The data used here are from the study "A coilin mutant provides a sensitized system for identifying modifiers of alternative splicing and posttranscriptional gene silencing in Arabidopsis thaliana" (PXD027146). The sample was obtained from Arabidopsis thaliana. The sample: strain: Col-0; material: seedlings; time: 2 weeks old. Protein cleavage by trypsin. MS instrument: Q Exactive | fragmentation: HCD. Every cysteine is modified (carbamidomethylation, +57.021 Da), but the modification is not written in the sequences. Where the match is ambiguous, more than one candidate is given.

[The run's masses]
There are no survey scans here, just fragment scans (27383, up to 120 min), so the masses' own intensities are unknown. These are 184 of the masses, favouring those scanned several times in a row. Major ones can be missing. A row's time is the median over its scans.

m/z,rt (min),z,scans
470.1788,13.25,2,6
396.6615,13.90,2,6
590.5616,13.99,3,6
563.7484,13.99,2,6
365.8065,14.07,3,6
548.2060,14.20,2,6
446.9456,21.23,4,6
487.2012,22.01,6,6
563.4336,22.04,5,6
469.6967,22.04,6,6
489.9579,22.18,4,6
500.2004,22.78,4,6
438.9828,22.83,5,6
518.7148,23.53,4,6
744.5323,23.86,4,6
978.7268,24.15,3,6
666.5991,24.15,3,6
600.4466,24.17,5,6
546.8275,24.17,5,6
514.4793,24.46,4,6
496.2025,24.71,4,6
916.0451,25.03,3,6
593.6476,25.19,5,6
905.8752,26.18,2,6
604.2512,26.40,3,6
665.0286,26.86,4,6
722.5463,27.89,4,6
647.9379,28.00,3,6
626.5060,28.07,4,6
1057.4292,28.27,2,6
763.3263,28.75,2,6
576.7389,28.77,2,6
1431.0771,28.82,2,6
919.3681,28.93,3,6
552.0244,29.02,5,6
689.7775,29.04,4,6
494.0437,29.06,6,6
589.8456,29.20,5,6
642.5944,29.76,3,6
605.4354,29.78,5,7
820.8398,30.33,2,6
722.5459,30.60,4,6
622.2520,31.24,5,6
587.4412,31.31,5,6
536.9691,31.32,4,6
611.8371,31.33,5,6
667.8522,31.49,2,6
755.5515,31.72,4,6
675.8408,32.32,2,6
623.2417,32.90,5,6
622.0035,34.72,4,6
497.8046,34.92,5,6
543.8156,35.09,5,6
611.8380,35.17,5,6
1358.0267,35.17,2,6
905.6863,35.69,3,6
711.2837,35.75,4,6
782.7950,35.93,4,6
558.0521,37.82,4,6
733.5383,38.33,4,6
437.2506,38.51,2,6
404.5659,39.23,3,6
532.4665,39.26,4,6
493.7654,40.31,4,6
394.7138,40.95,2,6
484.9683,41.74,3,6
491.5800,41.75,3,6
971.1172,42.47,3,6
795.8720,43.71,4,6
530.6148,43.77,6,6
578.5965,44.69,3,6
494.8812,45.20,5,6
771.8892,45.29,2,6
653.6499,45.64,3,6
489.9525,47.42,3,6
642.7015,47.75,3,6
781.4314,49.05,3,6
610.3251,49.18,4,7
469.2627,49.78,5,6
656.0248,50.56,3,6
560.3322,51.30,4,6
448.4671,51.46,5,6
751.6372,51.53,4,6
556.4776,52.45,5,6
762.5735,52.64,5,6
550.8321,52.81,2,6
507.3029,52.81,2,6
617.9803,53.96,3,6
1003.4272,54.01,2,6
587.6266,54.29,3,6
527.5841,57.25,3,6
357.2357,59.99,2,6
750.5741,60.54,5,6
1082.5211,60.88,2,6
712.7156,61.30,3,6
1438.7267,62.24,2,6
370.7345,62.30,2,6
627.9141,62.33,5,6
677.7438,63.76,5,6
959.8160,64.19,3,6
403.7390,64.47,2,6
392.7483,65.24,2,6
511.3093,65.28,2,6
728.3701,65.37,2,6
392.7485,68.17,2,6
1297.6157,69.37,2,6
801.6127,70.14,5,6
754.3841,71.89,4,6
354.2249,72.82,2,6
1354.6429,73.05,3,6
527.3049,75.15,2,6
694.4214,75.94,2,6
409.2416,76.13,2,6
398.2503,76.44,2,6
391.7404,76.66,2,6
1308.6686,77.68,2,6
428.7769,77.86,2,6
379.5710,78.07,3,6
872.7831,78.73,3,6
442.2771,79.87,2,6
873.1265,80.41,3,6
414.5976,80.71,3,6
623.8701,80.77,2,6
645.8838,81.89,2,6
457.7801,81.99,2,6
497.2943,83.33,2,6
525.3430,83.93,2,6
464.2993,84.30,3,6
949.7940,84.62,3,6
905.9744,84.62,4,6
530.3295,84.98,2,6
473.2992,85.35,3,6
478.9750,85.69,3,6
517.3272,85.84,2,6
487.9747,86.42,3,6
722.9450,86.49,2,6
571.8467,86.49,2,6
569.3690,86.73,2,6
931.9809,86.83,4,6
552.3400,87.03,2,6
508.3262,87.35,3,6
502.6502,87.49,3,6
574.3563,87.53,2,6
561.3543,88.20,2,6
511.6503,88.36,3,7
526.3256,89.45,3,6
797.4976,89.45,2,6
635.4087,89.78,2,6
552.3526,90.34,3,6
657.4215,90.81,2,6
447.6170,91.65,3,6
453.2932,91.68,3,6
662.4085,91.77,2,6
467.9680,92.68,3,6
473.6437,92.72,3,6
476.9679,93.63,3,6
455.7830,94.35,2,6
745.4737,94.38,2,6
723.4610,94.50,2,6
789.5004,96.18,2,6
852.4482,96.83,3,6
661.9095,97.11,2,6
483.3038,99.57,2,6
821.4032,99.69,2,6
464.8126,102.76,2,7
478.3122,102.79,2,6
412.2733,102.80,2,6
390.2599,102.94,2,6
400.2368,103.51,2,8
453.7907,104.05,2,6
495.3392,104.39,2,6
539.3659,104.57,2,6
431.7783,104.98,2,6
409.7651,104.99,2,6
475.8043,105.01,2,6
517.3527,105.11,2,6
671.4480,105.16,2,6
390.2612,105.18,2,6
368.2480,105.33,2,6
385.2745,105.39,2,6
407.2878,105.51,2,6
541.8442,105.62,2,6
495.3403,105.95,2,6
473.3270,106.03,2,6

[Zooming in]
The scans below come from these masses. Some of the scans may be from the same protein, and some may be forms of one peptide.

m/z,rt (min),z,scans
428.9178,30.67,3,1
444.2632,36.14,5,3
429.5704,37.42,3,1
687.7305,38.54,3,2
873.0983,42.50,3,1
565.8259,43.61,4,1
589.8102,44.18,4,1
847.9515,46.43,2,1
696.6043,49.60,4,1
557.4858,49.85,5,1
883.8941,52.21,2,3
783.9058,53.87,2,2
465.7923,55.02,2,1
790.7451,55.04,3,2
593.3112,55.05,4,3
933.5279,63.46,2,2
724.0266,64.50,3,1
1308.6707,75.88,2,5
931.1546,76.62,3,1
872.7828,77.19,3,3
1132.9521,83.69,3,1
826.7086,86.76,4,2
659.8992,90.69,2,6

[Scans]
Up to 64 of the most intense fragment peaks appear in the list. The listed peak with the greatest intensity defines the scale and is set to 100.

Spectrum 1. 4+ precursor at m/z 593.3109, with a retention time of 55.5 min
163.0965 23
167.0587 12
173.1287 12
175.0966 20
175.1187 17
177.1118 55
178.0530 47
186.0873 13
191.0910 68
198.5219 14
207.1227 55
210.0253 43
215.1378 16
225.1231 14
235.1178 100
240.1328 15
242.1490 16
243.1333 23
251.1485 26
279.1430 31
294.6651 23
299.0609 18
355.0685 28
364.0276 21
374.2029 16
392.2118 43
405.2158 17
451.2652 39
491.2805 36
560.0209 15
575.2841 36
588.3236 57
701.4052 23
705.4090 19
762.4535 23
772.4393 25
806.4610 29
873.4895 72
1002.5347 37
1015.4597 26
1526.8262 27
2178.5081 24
Call: IQARPLTCEGELETAIHYLR, 90%
Protein: F18O14.25 (Q9LN45)
Peak identities: 175.1187 y1, 451.2652 y3, 588.3236 y4, 294.6651 y4++, 701.4052 y5, 772.4393 y6, 873.4895 y7, 1002.5347 y8, 242.1490 b2, 225.1231 b2-NH3, 762.4535 b7-H2O

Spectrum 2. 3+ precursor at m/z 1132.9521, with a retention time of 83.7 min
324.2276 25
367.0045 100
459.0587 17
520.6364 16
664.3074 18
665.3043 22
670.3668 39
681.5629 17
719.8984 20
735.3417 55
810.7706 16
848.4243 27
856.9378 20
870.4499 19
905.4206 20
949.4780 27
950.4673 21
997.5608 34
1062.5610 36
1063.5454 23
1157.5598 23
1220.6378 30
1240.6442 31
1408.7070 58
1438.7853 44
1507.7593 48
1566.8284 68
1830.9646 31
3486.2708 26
Call: KGQITNILEENVVQPLLVSTSAITLATECVR, 90%
Protein: T-complex protein 1 subunit delta (CCT4, Q9LV21)
Peak identities: 664.3074 y5, 735.3417 y6, 848.4243 y7, 949.4780 y8, 1062.5610 y9, 1220.6378 y11, 1408.7070 y13, 1507.7593 y14, 1830.9646 y17, 997.5608 b9, 1240.6442 b11, 670.3668 b12++, 1438.7853 b13, 719.8984 b13++, 1566.8284 b14, 324.2276 PLL internal

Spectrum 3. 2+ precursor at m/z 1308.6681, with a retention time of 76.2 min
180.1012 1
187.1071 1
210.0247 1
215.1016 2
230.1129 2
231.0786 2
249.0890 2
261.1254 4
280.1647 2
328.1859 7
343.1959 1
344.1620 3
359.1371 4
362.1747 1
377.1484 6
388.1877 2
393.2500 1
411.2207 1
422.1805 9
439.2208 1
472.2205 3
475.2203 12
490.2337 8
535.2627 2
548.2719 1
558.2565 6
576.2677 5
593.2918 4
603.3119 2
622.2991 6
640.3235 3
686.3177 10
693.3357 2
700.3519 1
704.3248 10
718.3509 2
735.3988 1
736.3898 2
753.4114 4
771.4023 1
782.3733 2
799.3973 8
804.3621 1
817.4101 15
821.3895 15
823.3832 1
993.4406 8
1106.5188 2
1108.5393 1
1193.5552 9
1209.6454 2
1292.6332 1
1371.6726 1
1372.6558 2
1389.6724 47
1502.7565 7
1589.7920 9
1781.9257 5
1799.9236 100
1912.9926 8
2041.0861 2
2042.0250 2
Call: [+42.0106]-DVVMTQTPLSLPVSLGDQASISCR, 90%
Peak identities: 422.1805 y3, 535.2627 y4, 622.2991 y5, 693.3357 y6, 821.3895 y7, 993.4406 y9, 1106.5188 y10, 1193.5552 y11, 1292.6332 y12, 1389.6724 y13, 1502.7565 y14, 1589.7920 y15, 1799.9236 y17, 804.3621 y7-NH3, 1371.6726 y13-H2O, 1372.6558 y13-NH3, 1781.9257 y17-H2O, 328.1859 a3, 187.1071 VS internal, 230.1129 TQ internal

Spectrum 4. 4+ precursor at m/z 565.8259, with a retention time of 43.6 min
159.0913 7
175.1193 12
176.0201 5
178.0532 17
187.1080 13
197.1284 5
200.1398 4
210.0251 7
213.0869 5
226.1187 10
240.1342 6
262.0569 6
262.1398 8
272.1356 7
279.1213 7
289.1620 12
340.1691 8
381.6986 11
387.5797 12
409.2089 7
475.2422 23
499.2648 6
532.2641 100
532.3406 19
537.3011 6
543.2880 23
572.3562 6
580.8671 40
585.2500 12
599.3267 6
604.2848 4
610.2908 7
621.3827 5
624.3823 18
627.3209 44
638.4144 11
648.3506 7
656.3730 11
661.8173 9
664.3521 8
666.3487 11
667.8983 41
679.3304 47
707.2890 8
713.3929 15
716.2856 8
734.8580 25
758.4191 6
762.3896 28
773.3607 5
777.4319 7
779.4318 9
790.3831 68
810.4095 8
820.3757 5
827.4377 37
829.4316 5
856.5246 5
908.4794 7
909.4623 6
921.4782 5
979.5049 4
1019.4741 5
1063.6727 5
Call: [+43.0058]-RITELGNVSSPPSKIPLRPR, 65%
Protein: F18O14.25 (Q9LN45), if the peptide is right
Peak identities: 175.1193 y1, 638.4144 y5, 1063.6727 y9, 532.3406 y9++, 580.8671 y10++, 387.5797 y10+++, 624.3823 y11++, 667.8983 y12++, 543.2880 b4, 656.3730 b5, 713.3929 b6, 827.4377 b7, 621.3827 y5-NH3, 572.3562 y10-NH3++, 810.4095 b7-NH3

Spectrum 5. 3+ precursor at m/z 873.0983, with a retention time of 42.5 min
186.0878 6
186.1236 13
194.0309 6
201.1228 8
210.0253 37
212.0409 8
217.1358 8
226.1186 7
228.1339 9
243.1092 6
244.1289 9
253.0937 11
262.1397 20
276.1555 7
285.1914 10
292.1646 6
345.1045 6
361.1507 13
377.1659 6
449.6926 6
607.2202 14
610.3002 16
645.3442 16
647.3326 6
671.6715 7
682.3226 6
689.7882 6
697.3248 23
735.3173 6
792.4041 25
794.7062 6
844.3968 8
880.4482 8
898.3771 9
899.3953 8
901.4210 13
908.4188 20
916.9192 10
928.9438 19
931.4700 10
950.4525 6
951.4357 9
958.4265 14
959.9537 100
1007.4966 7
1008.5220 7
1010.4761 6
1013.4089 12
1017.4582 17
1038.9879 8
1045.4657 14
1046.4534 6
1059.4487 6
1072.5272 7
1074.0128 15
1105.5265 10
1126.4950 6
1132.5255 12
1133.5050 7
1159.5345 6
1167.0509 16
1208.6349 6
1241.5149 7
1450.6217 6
Call: GKVWLDPNESSDISMANSRQNIR, 90%
Protein: Large ribosomal subunit protein eL19x (RPL19A, Q9SRX2)
Peak identities: 645.3442 y11++, 959.9537 y17++, 1017.4582 y18++, 1074.0128 y19++, 1167.0509 y20++, 186.1236 b2, 285.1914 b3, 1072.5272 y9-NH3, 951.4357 y17-NH3++

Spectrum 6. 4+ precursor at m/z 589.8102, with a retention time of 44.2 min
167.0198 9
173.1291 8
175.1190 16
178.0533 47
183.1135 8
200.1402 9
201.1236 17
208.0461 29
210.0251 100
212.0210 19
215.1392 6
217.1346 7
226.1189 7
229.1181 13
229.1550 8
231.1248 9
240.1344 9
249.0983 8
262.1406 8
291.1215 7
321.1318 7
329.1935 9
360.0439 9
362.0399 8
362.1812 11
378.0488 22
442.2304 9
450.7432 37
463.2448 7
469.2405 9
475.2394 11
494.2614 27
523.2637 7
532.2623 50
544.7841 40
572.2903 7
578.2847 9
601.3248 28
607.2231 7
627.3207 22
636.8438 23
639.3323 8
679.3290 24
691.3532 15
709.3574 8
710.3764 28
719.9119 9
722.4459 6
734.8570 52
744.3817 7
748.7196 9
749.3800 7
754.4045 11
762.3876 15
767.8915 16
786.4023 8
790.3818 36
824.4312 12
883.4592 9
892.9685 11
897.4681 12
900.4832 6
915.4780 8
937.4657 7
Call: LDSQKHIDFALTSPFGGGRPGR, 99%
Protein: Small ribosomal subunit protein uS4z (RPS9B, Q9LXG1)
Peak identities: 175.1190 y1, 329.1935 y3, 900.4832 y9, 450.7432 y9++, 494.2614 y10++, 544.7841 y11++, 601.3248 y12++, 636.8438 y13++, 710.3764 y14++, 767.8915 y15++, 824.4312 y16++, 892.9685 y17++, 229.1181 b2, 709.3574 b6, 937.4657 b8, 469.2405 b8++, 362.1812 b9+++, 639.3323 y7-NH3, 786.4023 y8-NH3, 883.4592 y9-NH3, 442.2304 y9-NH3++, 691.3532 b6-H2O, 201.1236 a2, 572.2903 PFGGGR internal

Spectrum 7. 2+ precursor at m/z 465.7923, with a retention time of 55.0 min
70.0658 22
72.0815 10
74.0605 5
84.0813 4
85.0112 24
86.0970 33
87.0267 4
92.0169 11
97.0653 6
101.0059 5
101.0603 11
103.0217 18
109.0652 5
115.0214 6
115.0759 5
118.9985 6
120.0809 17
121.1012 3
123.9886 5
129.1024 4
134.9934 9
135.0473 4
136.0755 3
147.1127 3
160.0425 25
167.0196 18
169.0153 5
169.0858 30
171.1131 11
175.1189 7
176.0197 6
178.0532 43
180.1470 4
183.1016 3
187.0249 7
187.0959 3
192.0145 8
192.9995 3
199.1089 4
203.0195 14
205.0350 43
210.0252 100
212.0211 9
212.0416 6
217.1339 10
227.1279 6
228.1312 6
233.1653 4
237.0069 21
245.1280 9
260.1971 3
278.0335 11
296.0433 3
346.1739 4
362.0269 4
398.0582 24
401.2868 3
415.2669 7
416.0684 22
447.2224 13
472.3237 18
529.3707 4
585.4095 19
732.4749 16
Call: TPFLALIR, 99%
Protein: F18O14.25 (Q9LN45)
Peak identities: 175.1189 y1, 401.2868 y3, 472.3237 y4, 585.4095 y5, 732.4749 y6, 415.2669 y7++, 199.1089 b2, 346.1739 b3, 74.0605 a1, 171.1131 a2, 70.0658 P immonium, 86.0970 L/I immonium, 120.0809 F immonium

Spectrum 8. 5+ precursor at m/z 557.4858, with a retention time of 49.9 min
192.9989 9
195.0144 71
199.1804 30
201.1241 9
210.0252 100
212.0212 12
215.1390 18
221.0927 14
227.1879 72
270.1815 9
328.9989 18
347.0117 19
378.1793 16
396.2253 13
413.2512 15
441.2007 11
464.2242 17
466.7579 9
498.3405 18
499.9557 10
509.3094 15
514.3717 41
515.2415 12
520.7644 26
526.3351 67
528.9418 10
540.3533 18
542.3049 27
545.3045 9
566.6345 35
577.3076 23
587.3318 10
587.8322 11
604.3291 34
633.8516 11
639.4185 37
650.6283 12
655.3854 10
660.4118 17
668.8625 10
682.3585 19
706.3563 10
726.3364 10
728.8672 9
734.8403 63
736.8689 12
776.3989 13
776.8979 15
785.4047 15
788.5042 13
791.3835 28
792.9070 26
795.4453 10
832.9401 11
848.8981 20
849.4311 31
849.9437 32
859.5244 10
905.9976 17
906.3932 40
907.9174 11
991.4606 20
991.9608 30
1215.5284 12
Call: KGVQLLYGLDDLPRPSQMEQHCAK, 90%
Protein: F18O14.25 (Q9LN45)
Peak identities: 378.1793 y3, 515.2415 y4, 1215.5284 y10, 734.8403 y12++, 791.3835 y13++, 848.8981 y14++, 991.4606 y17++, 413.2512 b4, 526.3351 b5, 639.4185 b6, 201.1241 y2-NH3, 726.3364 y12-NH3++, 396.2253 b4-NH3, 509.3094 b5-NH3, 498.3405 a5, 441.2007 DDLP internal, 991.9608 y17++ M+1

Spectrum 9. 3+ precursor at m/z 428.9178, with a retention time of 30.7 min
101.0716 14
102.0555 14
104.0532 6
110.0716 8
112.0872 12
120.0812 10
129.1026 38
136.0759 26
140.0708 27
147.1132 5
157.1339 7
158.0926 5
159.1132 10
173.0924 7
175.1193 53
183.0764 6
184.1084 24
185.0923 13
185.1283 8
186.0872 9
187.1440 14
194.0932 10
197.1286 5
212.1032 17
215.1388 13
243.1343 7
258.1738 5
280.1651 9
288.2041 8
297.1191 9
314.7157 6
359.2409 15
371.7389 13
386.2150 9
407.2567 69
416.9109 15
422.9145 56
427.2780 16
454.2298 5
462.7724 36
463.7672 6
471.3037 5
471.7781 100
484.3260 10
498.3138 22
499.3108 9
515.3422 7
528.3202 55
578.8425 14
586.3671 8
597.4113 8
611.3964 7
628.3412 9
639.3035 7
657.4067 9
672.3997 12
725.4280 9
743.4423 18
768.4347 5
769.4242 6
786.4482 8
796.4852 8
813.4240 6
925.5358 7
Call: none found

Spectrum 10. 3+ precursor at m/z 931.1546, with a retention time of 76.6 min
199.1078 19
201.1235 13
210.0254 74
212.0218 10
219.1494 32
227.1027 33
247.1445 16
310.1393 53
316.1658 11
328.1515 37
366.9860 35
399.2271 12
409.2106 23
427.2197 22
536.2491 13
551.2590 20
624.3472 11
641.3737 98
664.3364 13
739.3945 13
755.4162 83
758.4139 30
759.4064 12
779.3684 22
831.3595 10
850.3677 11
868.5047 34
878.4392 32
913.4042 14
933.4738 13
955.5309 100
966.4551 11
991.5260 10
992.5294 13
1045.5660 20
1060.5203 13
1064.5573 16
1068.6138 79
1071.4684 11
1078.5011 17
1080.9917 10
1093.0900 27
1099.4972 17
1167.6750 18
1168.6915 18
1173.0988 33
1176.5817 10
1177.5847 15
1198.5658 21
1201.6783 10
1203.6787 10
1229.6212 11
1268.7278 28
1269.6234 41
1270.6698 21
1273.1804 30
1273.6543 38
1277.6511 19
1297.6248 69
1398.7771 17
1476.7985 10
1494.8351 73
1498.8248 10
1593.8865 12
Call: FVSLCGGENLVVPETVLSLNPQQLR, carrying a sodium ion in place of a proton (+21.982 Da) at an undetermined site, 90%
Protein: F18O14.25 (Q9LN45)
Peak identities: 641.3737 y5, 755.4162 y6, 868.5047 y7, 955.5309 y8, 1068.6138 y9, 1167.6750 y10, 1268.7278 y11, 1494.8351 y13, 1593.8865 y14, 1064.5573 y19++, 1093.0900 y20++, 1173.0988 y21++, 1229.6212 y22++, 1273.1804 y23++, 247.1445 b2, 1099.4972 b10, 1198.5658 b11, 1297.6248 b12, 399.2271 y3-NH3, 624.3472 y5-NH3, 1476.7985 y13-H2O, 739.3945 y13-NH3++, 316.1658 b3-H2O, 219.1494 a2, 1269.6234 a12, 199.1078 PE-CO internal, 201.1235 SL internal, 227.1027 PE internal, 310.1393 PET-H2O internal, 328.1515 PET internal, 427.2197 VPET internal

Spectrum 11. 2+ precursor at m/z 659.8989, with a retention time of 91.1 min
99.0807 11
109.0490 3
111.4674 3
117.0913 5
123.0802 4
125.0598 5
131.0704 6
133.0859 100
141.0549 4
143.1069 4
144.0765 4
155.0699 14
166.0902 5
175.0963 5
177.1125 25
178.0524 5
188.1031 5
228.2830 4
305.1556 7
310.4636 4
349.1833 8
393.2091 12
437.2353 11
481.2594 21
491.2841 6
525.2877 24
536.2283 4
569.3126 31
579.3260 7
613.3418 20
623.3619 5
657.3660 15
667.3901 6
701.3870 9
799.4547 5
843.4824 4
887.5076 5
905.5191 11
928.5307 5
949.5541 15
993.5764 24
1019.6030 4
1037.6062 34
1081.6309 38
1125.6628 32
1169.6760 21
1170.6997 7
Call: no peptide assigned

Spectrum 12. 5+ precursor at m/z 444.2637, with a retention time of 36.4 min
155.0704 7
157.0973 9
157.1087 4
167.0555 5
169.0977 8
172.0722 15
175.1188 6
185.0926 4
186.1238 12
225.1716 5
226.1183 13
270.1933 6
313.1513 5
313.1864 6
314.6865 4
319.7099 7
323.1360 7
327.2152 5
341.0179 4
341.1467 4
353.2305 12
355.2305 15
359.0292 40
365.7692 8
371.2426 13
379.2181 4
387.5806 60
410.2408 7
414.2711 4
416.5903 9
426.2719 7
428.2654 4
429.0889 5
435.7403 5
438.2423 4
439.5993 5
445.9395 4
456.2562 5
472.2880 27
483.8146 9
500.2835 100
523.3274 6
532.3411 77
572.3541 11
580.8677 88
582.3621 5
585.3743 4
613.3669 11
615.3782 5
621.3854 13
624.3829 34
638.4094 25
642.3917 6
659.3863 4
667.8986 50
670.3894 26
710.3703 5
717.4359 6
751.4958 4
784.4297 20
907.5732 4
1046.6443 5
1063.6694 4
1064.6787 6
Call: RITELGNVSSPPSKIPLRPR, 99%
Protein: F18O14.25 (Q9LN45)
Peak identities: 175.1188 y1, 638.4094 y5, 319.7099 y5++, 751.4958 y6, 483.8146 y8++, 1063.6694 y9, 532.3411 y9++, 355.2305 y9+++, 580.8677 y10++, 387.5806 y10+++, 624.3829 y11++, 416.5903 y11+++, 667.8986 y12++, 717.4359 y13++, 270.1933 b2, 371.2426 b3, 186.1238 b3++, 500.2835 b4, 613.3669 b5, 670.3894 b6, 784.4297 b7, 157.1087 y1-H2O, 621.3854 y5-NH3, 1046.6443 y9-NH3, 572.3541 y10-NH3++, 615.3782 y11-H2O++, 659.3863 y12-NH3++, 353.2305 b3-H2O, 472.2880 a4, 585.3743 a5, 642.3917 a6, 157.0973 SP-CO internal, 172.0722 GN internal, 185.0926 SP internal, 313.1864 PSK internal, 410.2408 PPSK internal, 426.2719 PSKI internal, 523.3274 PPSKI internal

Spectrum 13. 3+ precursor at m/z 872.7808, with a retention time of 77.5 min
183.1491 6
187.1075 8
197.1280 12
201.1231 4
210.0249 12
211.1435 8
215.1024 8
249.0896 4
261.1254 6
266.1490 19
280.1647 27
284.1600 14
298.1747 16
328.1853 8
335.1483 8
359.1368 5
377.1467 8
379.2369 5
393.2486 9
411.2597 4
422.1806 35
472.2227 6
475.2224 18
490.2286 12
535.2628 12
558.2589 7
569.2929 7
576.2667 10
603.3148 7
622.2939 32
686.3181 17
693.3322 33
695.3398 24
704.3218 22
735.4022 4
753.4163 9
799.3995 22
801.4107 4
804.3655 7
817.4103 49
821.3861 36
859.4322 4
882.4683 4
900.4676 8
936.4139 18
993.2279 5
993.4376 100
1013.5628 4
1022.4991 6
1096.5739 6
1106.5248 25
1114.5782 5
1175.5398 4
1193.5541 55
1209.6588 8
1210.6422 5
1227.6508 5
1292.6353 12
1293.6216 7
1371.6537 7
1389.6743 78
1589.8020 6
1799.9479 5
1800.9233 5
The same neutral mass as scan 3, at another charge. The peaks in common include scan 3's y7, y9, y10, y11, y12, y13, y15 and y17.
Call: [+42.0106]-DVVMTQTPLSLPVSLGDQASISCR, 90%
Peak identities: 335.1483 y2, 422.1806 y3, 535.2628 y4, 622.2939 y5, 693.3322 y6, 821.3861 y7, 936.4139 y8, 993.4376 y9, 1106.5248 y10, 1193.5541 y11, 1292.6353 y12, 1389.6743 y13, 695.3398 y13++, 1589.8020 y15, 1799.9479 y17, 900.4676 y17++, 804.3655 y7-NH3, 1175.5398 y11-H2O, 1371.6537 y13-H2O, 328.1853 a3, 183.1491 PL-CO internal, 187.1075 VS internal, 197.1280 PV internal, 201.1231 LS internal, 211.1435 PL internal, 266.1490 PVS-H2O internal, 280.1647 PLS-H2O internal, 284.1600 PVS internal, 298.1747 PLS internal, 411.2597 PLSL internal, 569.2929 PVSLGD internal

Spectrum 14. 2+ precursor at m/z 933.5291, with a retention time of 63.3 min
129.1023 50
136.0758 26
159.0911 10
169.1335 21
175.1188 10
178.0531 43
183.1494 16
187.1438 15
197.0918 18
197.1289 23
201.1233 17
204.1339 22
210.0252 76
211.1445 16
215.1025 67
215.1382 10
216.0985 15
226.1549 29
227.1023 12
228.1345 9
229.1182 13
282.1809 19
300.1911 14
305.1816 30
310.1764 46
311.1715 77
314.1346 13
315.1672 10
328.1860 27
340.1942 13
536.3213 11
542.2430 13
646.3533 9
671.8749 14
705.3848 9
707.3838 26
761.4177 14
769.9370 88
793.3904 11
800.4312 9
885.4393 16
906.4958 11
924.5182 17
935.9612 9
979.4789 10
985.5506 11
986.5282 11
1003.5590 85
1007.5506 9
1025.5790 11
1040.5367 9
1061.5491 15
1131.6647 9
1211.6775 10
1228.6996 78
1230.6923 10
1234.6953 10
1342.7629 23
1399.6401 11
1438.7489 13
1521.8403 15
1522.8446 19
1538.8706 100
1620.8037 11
Call: [+42.0106]-ATIPVNPKPFLNNLTGK, 99%
Protein: Probable small nuclear ribonucleoprotein F (At4g30220, Q9SUM2)
Peak identities: 204.1339 y2, 305.1816 y3, 646.3533 y6, 906.4958 y8, 1003.5590 y9, 1131.6647 y10, 1228.6996 y11, 1342.7629 y12, 671.8749 y12++, 1538.8706 y14, 769.9370 y14++, 215.1025 b2, 328.1860 b3, 129.1023 y1-H2O, 985.5506 y9-H2O, 986.5282 y9-NH3, 1211.6775 y11-NH3, 1521.8403 y14-NH3, 761.4177 y14-NH3++, 197.0918 b2-H2O, 310.1764 b3-H2O, 300.1911 a3, 924.5182 parent-H2O++, 169.1335 PV-CO internal, 183.1494 IP-CO internal, 187.1438 TI-CO internal, 197.1289 PV internal, 211.1445 IP internal, 215.1382 TI internal, 226.1549 PK internal, 228.1345 LN internal, 311.1715 PVN internal, 536.3213 PVNPK internal, 1522.8446 y14-NH3 M+1

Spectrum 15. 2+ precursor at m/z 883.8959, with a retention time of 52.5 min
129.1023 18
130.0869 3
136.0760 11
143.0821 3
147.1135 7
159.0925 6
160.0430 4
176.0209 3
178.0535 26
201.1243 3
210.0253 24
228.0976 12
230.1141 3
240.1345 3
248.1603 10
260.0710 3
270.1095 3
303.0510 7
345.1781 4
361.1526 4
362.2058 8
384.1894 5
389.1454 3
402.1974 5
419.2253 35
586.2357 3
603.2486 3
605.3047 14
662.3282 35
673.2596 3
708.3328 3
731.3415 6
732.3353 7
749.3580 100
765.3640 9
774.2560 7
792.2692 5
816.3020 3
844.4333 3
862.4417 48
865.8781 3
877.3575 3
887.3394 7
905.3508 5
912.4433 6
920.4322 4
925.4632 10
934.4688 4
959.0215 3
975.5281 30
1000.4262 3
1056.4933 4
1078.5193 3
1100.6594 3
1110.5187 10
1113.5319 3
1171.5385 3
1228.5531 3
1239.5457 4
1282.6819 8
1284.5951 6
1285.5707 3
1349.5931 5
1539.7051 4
Call: no peptide assigned

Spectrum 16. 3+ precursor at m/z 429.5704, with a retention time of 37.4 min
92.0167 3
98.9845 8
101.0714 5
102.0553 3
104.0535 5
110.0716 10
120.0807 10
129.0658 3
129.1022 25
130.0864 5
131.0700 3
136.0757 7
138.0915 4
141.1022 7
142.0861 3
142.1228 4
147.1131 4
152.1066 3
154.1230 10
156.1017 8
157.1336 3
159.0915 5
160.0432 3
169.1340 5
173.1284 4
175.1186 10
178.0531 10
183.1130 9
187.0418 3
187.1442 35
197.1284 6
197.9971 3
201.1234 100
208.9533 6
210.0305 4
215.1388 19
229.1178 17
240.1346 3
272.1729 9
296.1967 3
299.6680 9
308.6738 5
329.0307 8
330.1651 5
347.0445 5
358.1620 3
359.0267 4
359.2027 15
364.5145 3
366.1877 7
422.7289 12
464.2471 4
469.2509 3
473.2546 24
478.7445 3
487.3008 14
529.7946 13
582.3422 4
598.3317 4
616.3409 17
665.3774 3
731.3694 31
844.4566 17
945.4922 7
Call: DLLTLDEKSPR, 99%
Protein: Small ribosomal subunit protein uS4z (RPS9B, Q9LXG1)
Peak identities: 175.1186 y1, 272.1729 y2, 359.2027 y3, 487.3008 y4, 616.3409 y5, 308.6738 y5++, 731.3694 y6, 366.1877 y6++, 844.4566 y7, 422.7289 y7++, 945.4922 y8, 473.2546 y8++, 529.7946 y9++, 229.1178 b2, 598.3317 y5-H2O, 299.6680 y5-H2O++, 464.2471 y8-H2O++, 201.1234 a2, 187.1442 LT-CO internal, 197.1284 LT-H2O internal, 215.1388 LT internal, 330.1651 TLD internal, 358.1620 LDE internal, 102.0553 E immonium

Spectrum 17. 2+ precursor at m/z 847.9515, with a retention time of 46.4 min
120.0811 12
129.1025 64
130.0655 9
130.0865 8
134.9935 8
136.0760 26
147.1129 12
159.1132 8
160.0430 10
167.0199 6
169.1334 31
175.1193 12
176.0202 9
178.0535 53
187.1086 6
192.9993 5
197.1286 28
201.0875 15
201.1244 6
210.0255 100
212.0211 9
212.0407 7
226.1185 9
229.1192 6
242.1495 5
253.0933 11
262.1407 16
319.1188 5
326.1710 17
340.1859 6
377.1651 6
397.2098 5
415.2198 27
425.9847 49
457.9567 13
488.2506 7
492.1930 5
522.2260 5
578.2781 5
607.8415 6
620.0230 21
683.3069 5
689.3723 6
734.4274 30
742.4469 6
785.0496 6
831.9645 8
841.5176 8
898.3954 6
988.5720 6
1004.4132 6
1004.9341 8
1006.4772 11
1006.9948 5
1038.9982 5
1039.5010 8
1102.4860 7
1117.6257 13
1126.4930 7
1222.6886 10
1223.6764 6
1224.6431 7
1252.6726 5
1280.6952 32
Call: KLTGKDVVFEYPVEA, 90%
Protein: Small ribosomal subunit protein eS7x (RPS7C, Q8LD03)
Peak identities: 415.2198 y4, 578.2781 y5, 742.4469 b7, 841.5176 b8, 988.5720 b9, 1117.6257 b10, 1280.6952 b11, 689.3723 b12++, 201.0875 y2-H2O, 397.2098 y4-H2O, 120.0811 F immonium, 136.0760 Y immonium

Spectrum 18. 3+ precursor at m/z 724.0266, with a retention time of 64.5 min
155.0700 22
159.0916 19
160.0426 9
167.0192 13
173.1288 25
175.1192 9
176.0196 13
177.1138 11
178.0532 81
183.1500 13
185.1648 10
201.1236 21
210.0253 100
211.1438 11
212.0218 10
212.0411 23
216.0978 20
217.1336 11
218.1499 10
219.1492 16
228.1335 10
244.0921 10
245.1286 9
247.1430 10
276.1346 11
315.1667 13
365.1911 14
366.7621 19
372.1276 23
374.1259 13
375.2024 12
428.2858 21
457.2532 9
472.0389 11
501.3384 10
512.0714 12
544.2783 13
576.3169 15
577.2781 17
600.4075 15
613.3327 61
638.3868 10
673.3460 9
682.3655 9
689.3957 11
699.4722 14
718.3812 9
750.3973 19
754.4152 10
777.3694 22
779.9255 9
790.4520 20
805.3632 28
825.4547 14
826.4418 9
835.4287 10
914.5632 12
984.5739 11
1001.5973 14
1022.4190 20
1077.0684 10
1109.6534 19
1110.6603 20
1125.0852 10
Call: GTRDFPMCGFSNTVVQILK, 90%
Protein: Monothiol glutaredoxin-S14, chloroplastic (GRXS14, Q84Y95)
Peak identities: 501.3384 y4, 600.4075 y5, 699.4722 y6, 914.5632 y8, 1001.5973 y9, 577.2781 b5, 805.3632 b7, 1022.4190 b9, 984.5739 y9-NH3, 777.3694 a7

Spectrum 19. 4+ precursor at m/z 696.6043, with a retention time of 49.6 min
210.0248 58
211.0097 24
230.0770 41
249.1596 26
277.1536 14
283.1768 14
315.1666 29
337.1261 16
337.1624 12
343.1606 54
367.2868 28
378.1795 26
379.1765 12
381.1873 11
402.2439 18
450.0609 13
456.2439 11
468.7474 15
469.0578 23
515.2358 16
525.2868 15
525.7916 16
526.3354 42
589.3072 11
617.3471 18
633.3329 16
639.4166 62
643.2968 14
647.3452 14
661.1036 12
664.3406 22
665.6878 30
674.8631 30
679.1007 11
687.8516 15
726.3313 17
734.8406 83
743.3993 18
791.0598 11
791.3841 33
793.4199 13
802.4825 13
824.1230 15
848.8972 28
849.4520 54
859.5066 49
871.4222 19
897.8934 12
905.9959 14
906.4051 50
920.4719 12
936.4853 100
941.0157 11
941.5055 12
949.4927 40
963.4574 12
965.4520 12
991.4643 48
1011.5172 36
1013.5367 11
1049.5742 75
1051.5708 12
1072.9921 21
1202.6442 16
The same neutral mass as scan 8, at another charge and at about the same time. Recurring here: that scan's b5, b6, y3, y4, y12++, y13++, y14++ and y17++.
Call: KGVQLLYGLDDLPRPSQMEQHCAK, 99%
Protein: F18O14.25 (Q9LN45)
Peak identities: 378.1795 y3, 515.2358 y4, 643.2968 y5, 734.8406 y12++, 791.3841 y13++, 848.8972 y14++, 906.4051 y15++, 991.4643 y17++, 1072.9921 y18++, 791.0598 y20+++, 526.3354 b5, 639.4166 b6, 802.4825 b7, 859.5066 b8, 1202.6442 b11, 941.0157 b17++, 726.3313 y12-NH3++, 897.8934 y15-NH3++

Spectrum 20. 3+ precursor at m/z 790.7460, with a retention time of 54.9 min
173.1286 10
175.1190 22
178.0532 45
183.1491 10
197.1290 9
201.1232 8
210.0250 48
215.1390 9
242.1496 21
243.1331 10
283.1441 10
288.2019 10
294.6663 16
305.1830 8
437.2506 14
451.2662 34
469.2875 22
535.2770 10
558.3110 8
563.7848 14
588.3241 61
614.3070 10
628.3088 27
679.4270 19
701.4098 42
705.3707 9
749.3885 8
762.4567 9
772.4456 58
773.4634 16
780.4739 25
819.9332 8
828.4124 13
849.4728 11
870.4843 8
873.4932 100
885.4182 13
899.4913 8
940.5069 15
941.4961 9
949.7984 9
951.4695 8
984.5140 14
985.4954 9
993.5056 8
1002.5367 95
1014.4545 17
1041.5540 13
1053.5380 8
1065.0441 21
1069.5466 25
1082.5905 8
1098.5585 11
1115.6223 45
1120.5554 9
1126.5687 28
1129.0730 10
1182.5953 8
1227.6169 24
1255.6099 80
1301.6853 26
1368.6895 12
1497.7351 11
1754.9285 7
Same neutral mass as scan 1, at another charge. The peaks in common include that scan's y1, y3, y4, y4++, y5, y6, y7 and y8.
Call: IQARPLTCEGELETAIHYLR, 99%
Protein: F18O14.25 (Q9LN45)
Peak identities: 175.1190 y1, 288.2019 y2, 451.2662 y3, 588.3241 y4, 294.6663 y4++, 701.4098 y5, 772.4456 y6, 873.4932 y7, 437.2506 y7++, 1002.5367 y8, 1115.6223 y9, 558.3110 y9++, 1301.6853 y11, 951.4695 y16++, 1065.0441 y18++, 1129.0730 y19++, 242.1496 b2, 469.2875 b4, 679.4270 b6, 780.4739 b7, 940.5069 b8, 1069.5466 b9, 535.2770 b9++, 1126.5687 b10, 563.7848 b10++, 1255.6099 b11, 628.3088 b11++, 1368.6895 b12, 1497.7351 b13, 1098.5585 b19++, 1120.5554 y19-NH3++, 762.4567 b7-H2O, 1041.5540 a9, 1227.6169 a11, 197.1290 LT-H2O internal, 215.1390 LT internal, 243.1331 EL internal

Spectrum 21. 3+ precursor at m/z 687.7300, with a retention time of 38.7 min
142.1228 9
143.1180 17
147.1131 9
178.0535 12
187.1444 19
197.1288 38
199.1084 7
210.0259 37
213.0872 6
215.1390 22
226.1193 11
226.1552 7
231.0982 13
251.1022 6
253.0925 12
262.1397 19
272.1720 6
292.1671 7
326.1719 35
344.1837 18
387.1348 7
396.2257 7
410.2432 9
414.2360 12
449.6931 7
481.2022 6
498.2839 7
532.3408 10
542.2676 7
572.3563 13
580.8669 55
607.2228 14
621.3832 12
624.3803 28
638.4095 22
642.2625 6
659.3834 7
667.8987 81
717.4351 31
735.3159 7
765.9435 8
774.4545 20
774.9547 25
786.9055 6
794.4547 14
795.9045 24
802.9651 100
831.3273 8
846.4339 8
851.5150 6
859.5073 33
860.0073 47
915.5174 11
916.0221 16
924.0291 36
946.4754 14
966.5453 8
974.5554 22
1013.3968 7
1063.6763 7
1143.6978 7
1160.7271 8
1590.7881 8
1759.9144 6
Compared with scan 12, this peptide measures about 156.11 Da lighter. Shared peaks include that scan's y5, y9, y9++, y10++, y11++, y12++ and y13++.
Call: ITELGNVSSPPSKIPLRPR, 99%
Protein: F18O14.25 (Q9LN45)
Peak identities: 272.1720 y2, 638.4095 y5, 1063.6763 y9, 532.3408 y9++, 1160.7271 y10, 580.8669 y10++, 624.3803 y11++, 667.8987 y12++, 717.4351 y13++, 774.4545 y14++, 802.9651 y15++, 859.5073 y16++, 924.0291 y17++, 974.5554 y18++, 215.1390 b2, 344.1837 b3, 621.3832 y5-NH3, 1143.6978 y10-NH3, 572.3563 y10-NH3++, 659.3834 y12-NH3++, 765.9435 y14-NH3++, 794.4547 y15-NH3++, 915.5174 y17-NH3++, 197.1288 b2-H2O, 326.1719 b3-H2O, 187.1444 a2, 213.0872 TE-H2O internal, 231.0982 TE internal, 410.2432 PPSK internal, 774.9547 y14++ M+1, 860.0073 y16++ M+1, 916.0221 y17-NH3++ M+1

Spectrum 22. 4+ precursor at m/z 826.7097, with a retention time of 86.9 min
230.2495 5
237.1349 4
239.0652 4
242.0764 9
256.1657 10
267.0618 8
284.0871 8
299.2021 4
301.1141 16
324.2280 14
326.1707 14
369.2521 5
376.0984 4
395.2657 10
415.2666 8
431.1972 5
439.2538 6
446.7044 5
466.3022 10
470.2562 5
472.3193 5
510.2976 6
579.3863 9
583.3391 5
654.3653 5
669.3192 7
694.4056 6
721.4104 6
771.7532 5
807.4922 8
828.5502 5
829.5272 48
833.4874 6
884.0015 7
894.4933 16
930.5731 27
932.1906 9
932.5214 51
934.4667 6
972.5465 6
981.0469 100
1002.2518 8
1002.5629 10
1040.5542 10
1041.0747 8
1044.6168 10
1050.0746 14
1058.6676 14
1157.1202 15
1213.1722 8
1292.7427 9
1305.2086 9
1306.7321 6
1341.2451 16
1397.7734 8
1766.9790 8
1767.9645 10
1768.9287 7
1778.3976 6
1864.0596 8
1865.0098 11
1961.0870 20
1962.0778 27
Call: NADPLLAALIDVHPPPTFESFKTPFLALIR, 90%
Protein: F18O14.25 (Q9LN45)
Peak identities: 472.3193 y4, 829.5272 y7, 415.2666 y7++, 930.5731 y8, 1058.6676 y9, 1766.9790 y15, 884.0015 y15++, 932.5214 y16++, 1961.0870 y17, 981.0469 y17++, 654.3653 y17+++, 1213.1722 y21++, 301.1141 b3, 284.0871 b3-NH3, 1865.0098 b18-H2O, 237.1349 VH internal, 256.1657 LAA internal, 324.2280 PLL internal, 326.1707 DPL internal, 395.2657 PLLA internal, 439.2538 DPLL internal, 466.3022 PLLAA internal, 579.3863 PLLAAL internal, 669.3192 PPPTFE internal, 1962.0778 y17 M+1

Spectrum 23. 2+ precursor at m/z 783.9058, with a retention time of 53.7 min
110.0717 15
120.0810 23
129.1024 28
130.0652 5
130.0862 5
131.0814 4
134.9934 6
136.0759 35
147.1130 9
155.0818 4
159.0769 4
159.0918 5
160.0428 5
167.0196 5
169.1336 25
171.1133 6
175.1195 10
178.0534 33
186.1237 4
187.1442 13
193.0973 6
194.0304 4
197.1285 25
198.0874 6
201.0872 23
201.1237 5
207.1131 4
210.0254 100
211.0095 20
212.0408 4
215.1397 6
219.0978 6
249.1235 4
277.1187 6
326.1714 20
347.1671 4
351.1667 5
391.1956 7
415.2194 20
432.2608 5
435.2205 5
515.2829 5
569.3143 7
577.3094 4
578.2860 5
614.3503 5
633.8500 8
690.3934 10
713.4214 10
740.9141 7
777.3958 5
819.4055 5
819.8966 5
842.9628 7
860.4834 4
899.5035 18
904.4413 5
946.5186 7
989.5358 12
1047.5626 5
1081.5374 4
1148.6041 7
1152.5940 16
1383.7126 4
Against scan 17, this peptide measures about 128.09 Da lighter. Shared peaks include scan 17's y4 and y5. Shifted by that mass: that scan's b7 to 614.3503 (b6 here), b8 to 713.4214 (b7 here), b9 to 860.4834 (b8 here), b10 to 989.5358 (b9 here), b11 to 1152.5940 (b10 here).
Call: LTGKDVVFEYPVEA, 99%
Protein: Small ribosomal subunit protein eS7x (RPS7C, Q8LD03)
Peak identities: 219.0978 y2, 415.2194 y4, 578.2860 y5, 215.1397 b2, 515.2829 b5, 614.3503 b6, 713.4214 b7, 860.4834 b8, 989.5358 b9, 1152.5940 b10, 201.0872 y2-H2O, 197.1285 b2-H2O, 187.1442 a2, 326.1714 PVE internal, 120.0810 F immonium, 136.0759 Y immonium

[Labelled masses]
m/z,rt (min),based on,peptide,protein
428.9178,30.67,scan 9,unknown,-
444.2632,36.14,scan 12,RITELGNVSSPPSKIPLRPR,F18O14.25 (Q9LN45)
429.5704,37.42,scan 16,DLLTLDEKSPR,RPS9B
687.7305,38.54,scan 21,ITELGNVSSPPSKIPLRPR,F18O14.25 (Q9LN45)
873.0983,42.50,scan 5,GKVWLDPNESSDISMANSRQNIR,RPL19A
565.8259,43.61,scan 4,[+43.0058]-RITELGNVSSPPSKIPLRPR (uncertain),"F18O14.25 (Q9LN45), if the peptide is right"
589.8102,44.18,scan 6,LDSQKHIDFALTSPFGGGRPGR,RPS9B
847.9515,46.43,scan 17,KLTGKDVVFEYPVEA,RPS7C
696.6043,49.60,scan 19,KGVQLLYGLDDLPRPSQMEQHCAK,F18O14.25 (Q9LN45)
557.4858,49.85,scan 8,KGVQLLYGLDDLPRPSQMEQHCAK,F18O14.25 (Q9LN45)
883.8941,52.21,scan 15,unknown,-
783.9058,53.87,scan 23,LTGKDVVFEYPVEA,RPS7C
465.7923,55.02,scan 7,TPFLALIR,F18O14.25 (Q9LN45)
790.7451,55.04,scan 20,IQARPLTCEGELETAIHYLR,F18O14.25 (Q9LN45)
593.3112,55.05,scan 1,IQARPLTCEGELETAIHYLR,F18O14.25 (Q9LN45)
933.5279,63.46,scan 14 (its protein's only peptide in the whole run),[+42.0106]-ATIPVNPKPFLNNLTGK,At4g30220 (rests on one peptide)
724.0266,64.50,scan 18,GTRDFPMCGFSNTVVQILK,GRXS14
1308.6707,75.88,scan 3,[+42.0106]-DVVMTQTPLSLPVSLGDQASISCR,-
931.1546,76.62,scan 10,"FVSLCGGENLVVPETVLSLNPQQLR and a sodium ion in place of a proton (+21.982 Da), position not fixed by the fragments",F18O14.25 (Q9LN45)
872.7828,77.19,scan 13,[+42.0106]-DVVMTQTPLSLPVSLGDQASISCR,-
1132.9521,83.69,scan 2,KGQITNILEENVVQPLLVSTSAITLATECVR,CCT4
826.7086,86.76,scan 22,NADPLLAALIDVHPPPTFESFKTPFLALIR,F18O14.25 (Q9LN45)
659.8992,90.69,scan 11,"probably a PEG-type polymer or detergent, one of a series with steps of C2H4O",-

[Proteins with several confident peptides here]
- Scans 1, 7, 8, 10, 12, 19, 20, 21 and 22: 7 peptides of F18O14.25 (Q9LN45). These scans cover residues 56-75, 128-177, 196-220 and 295-318 of its 1314 residues. Scan 4 may belong here too.
- Scans 6 and 16: 2 peptides of Small ribosomal subunit protein uS4z (RPS9B, Q9LXG1). These scans cover residues 60-70 and 152-173 of its 198 residues.
- Scans 17 and 23: 2 peptides of Small ribosomal subunit protein eS7x (RPS7C, Q8LD03). These scans cover residues 176-190 of its 190 residues.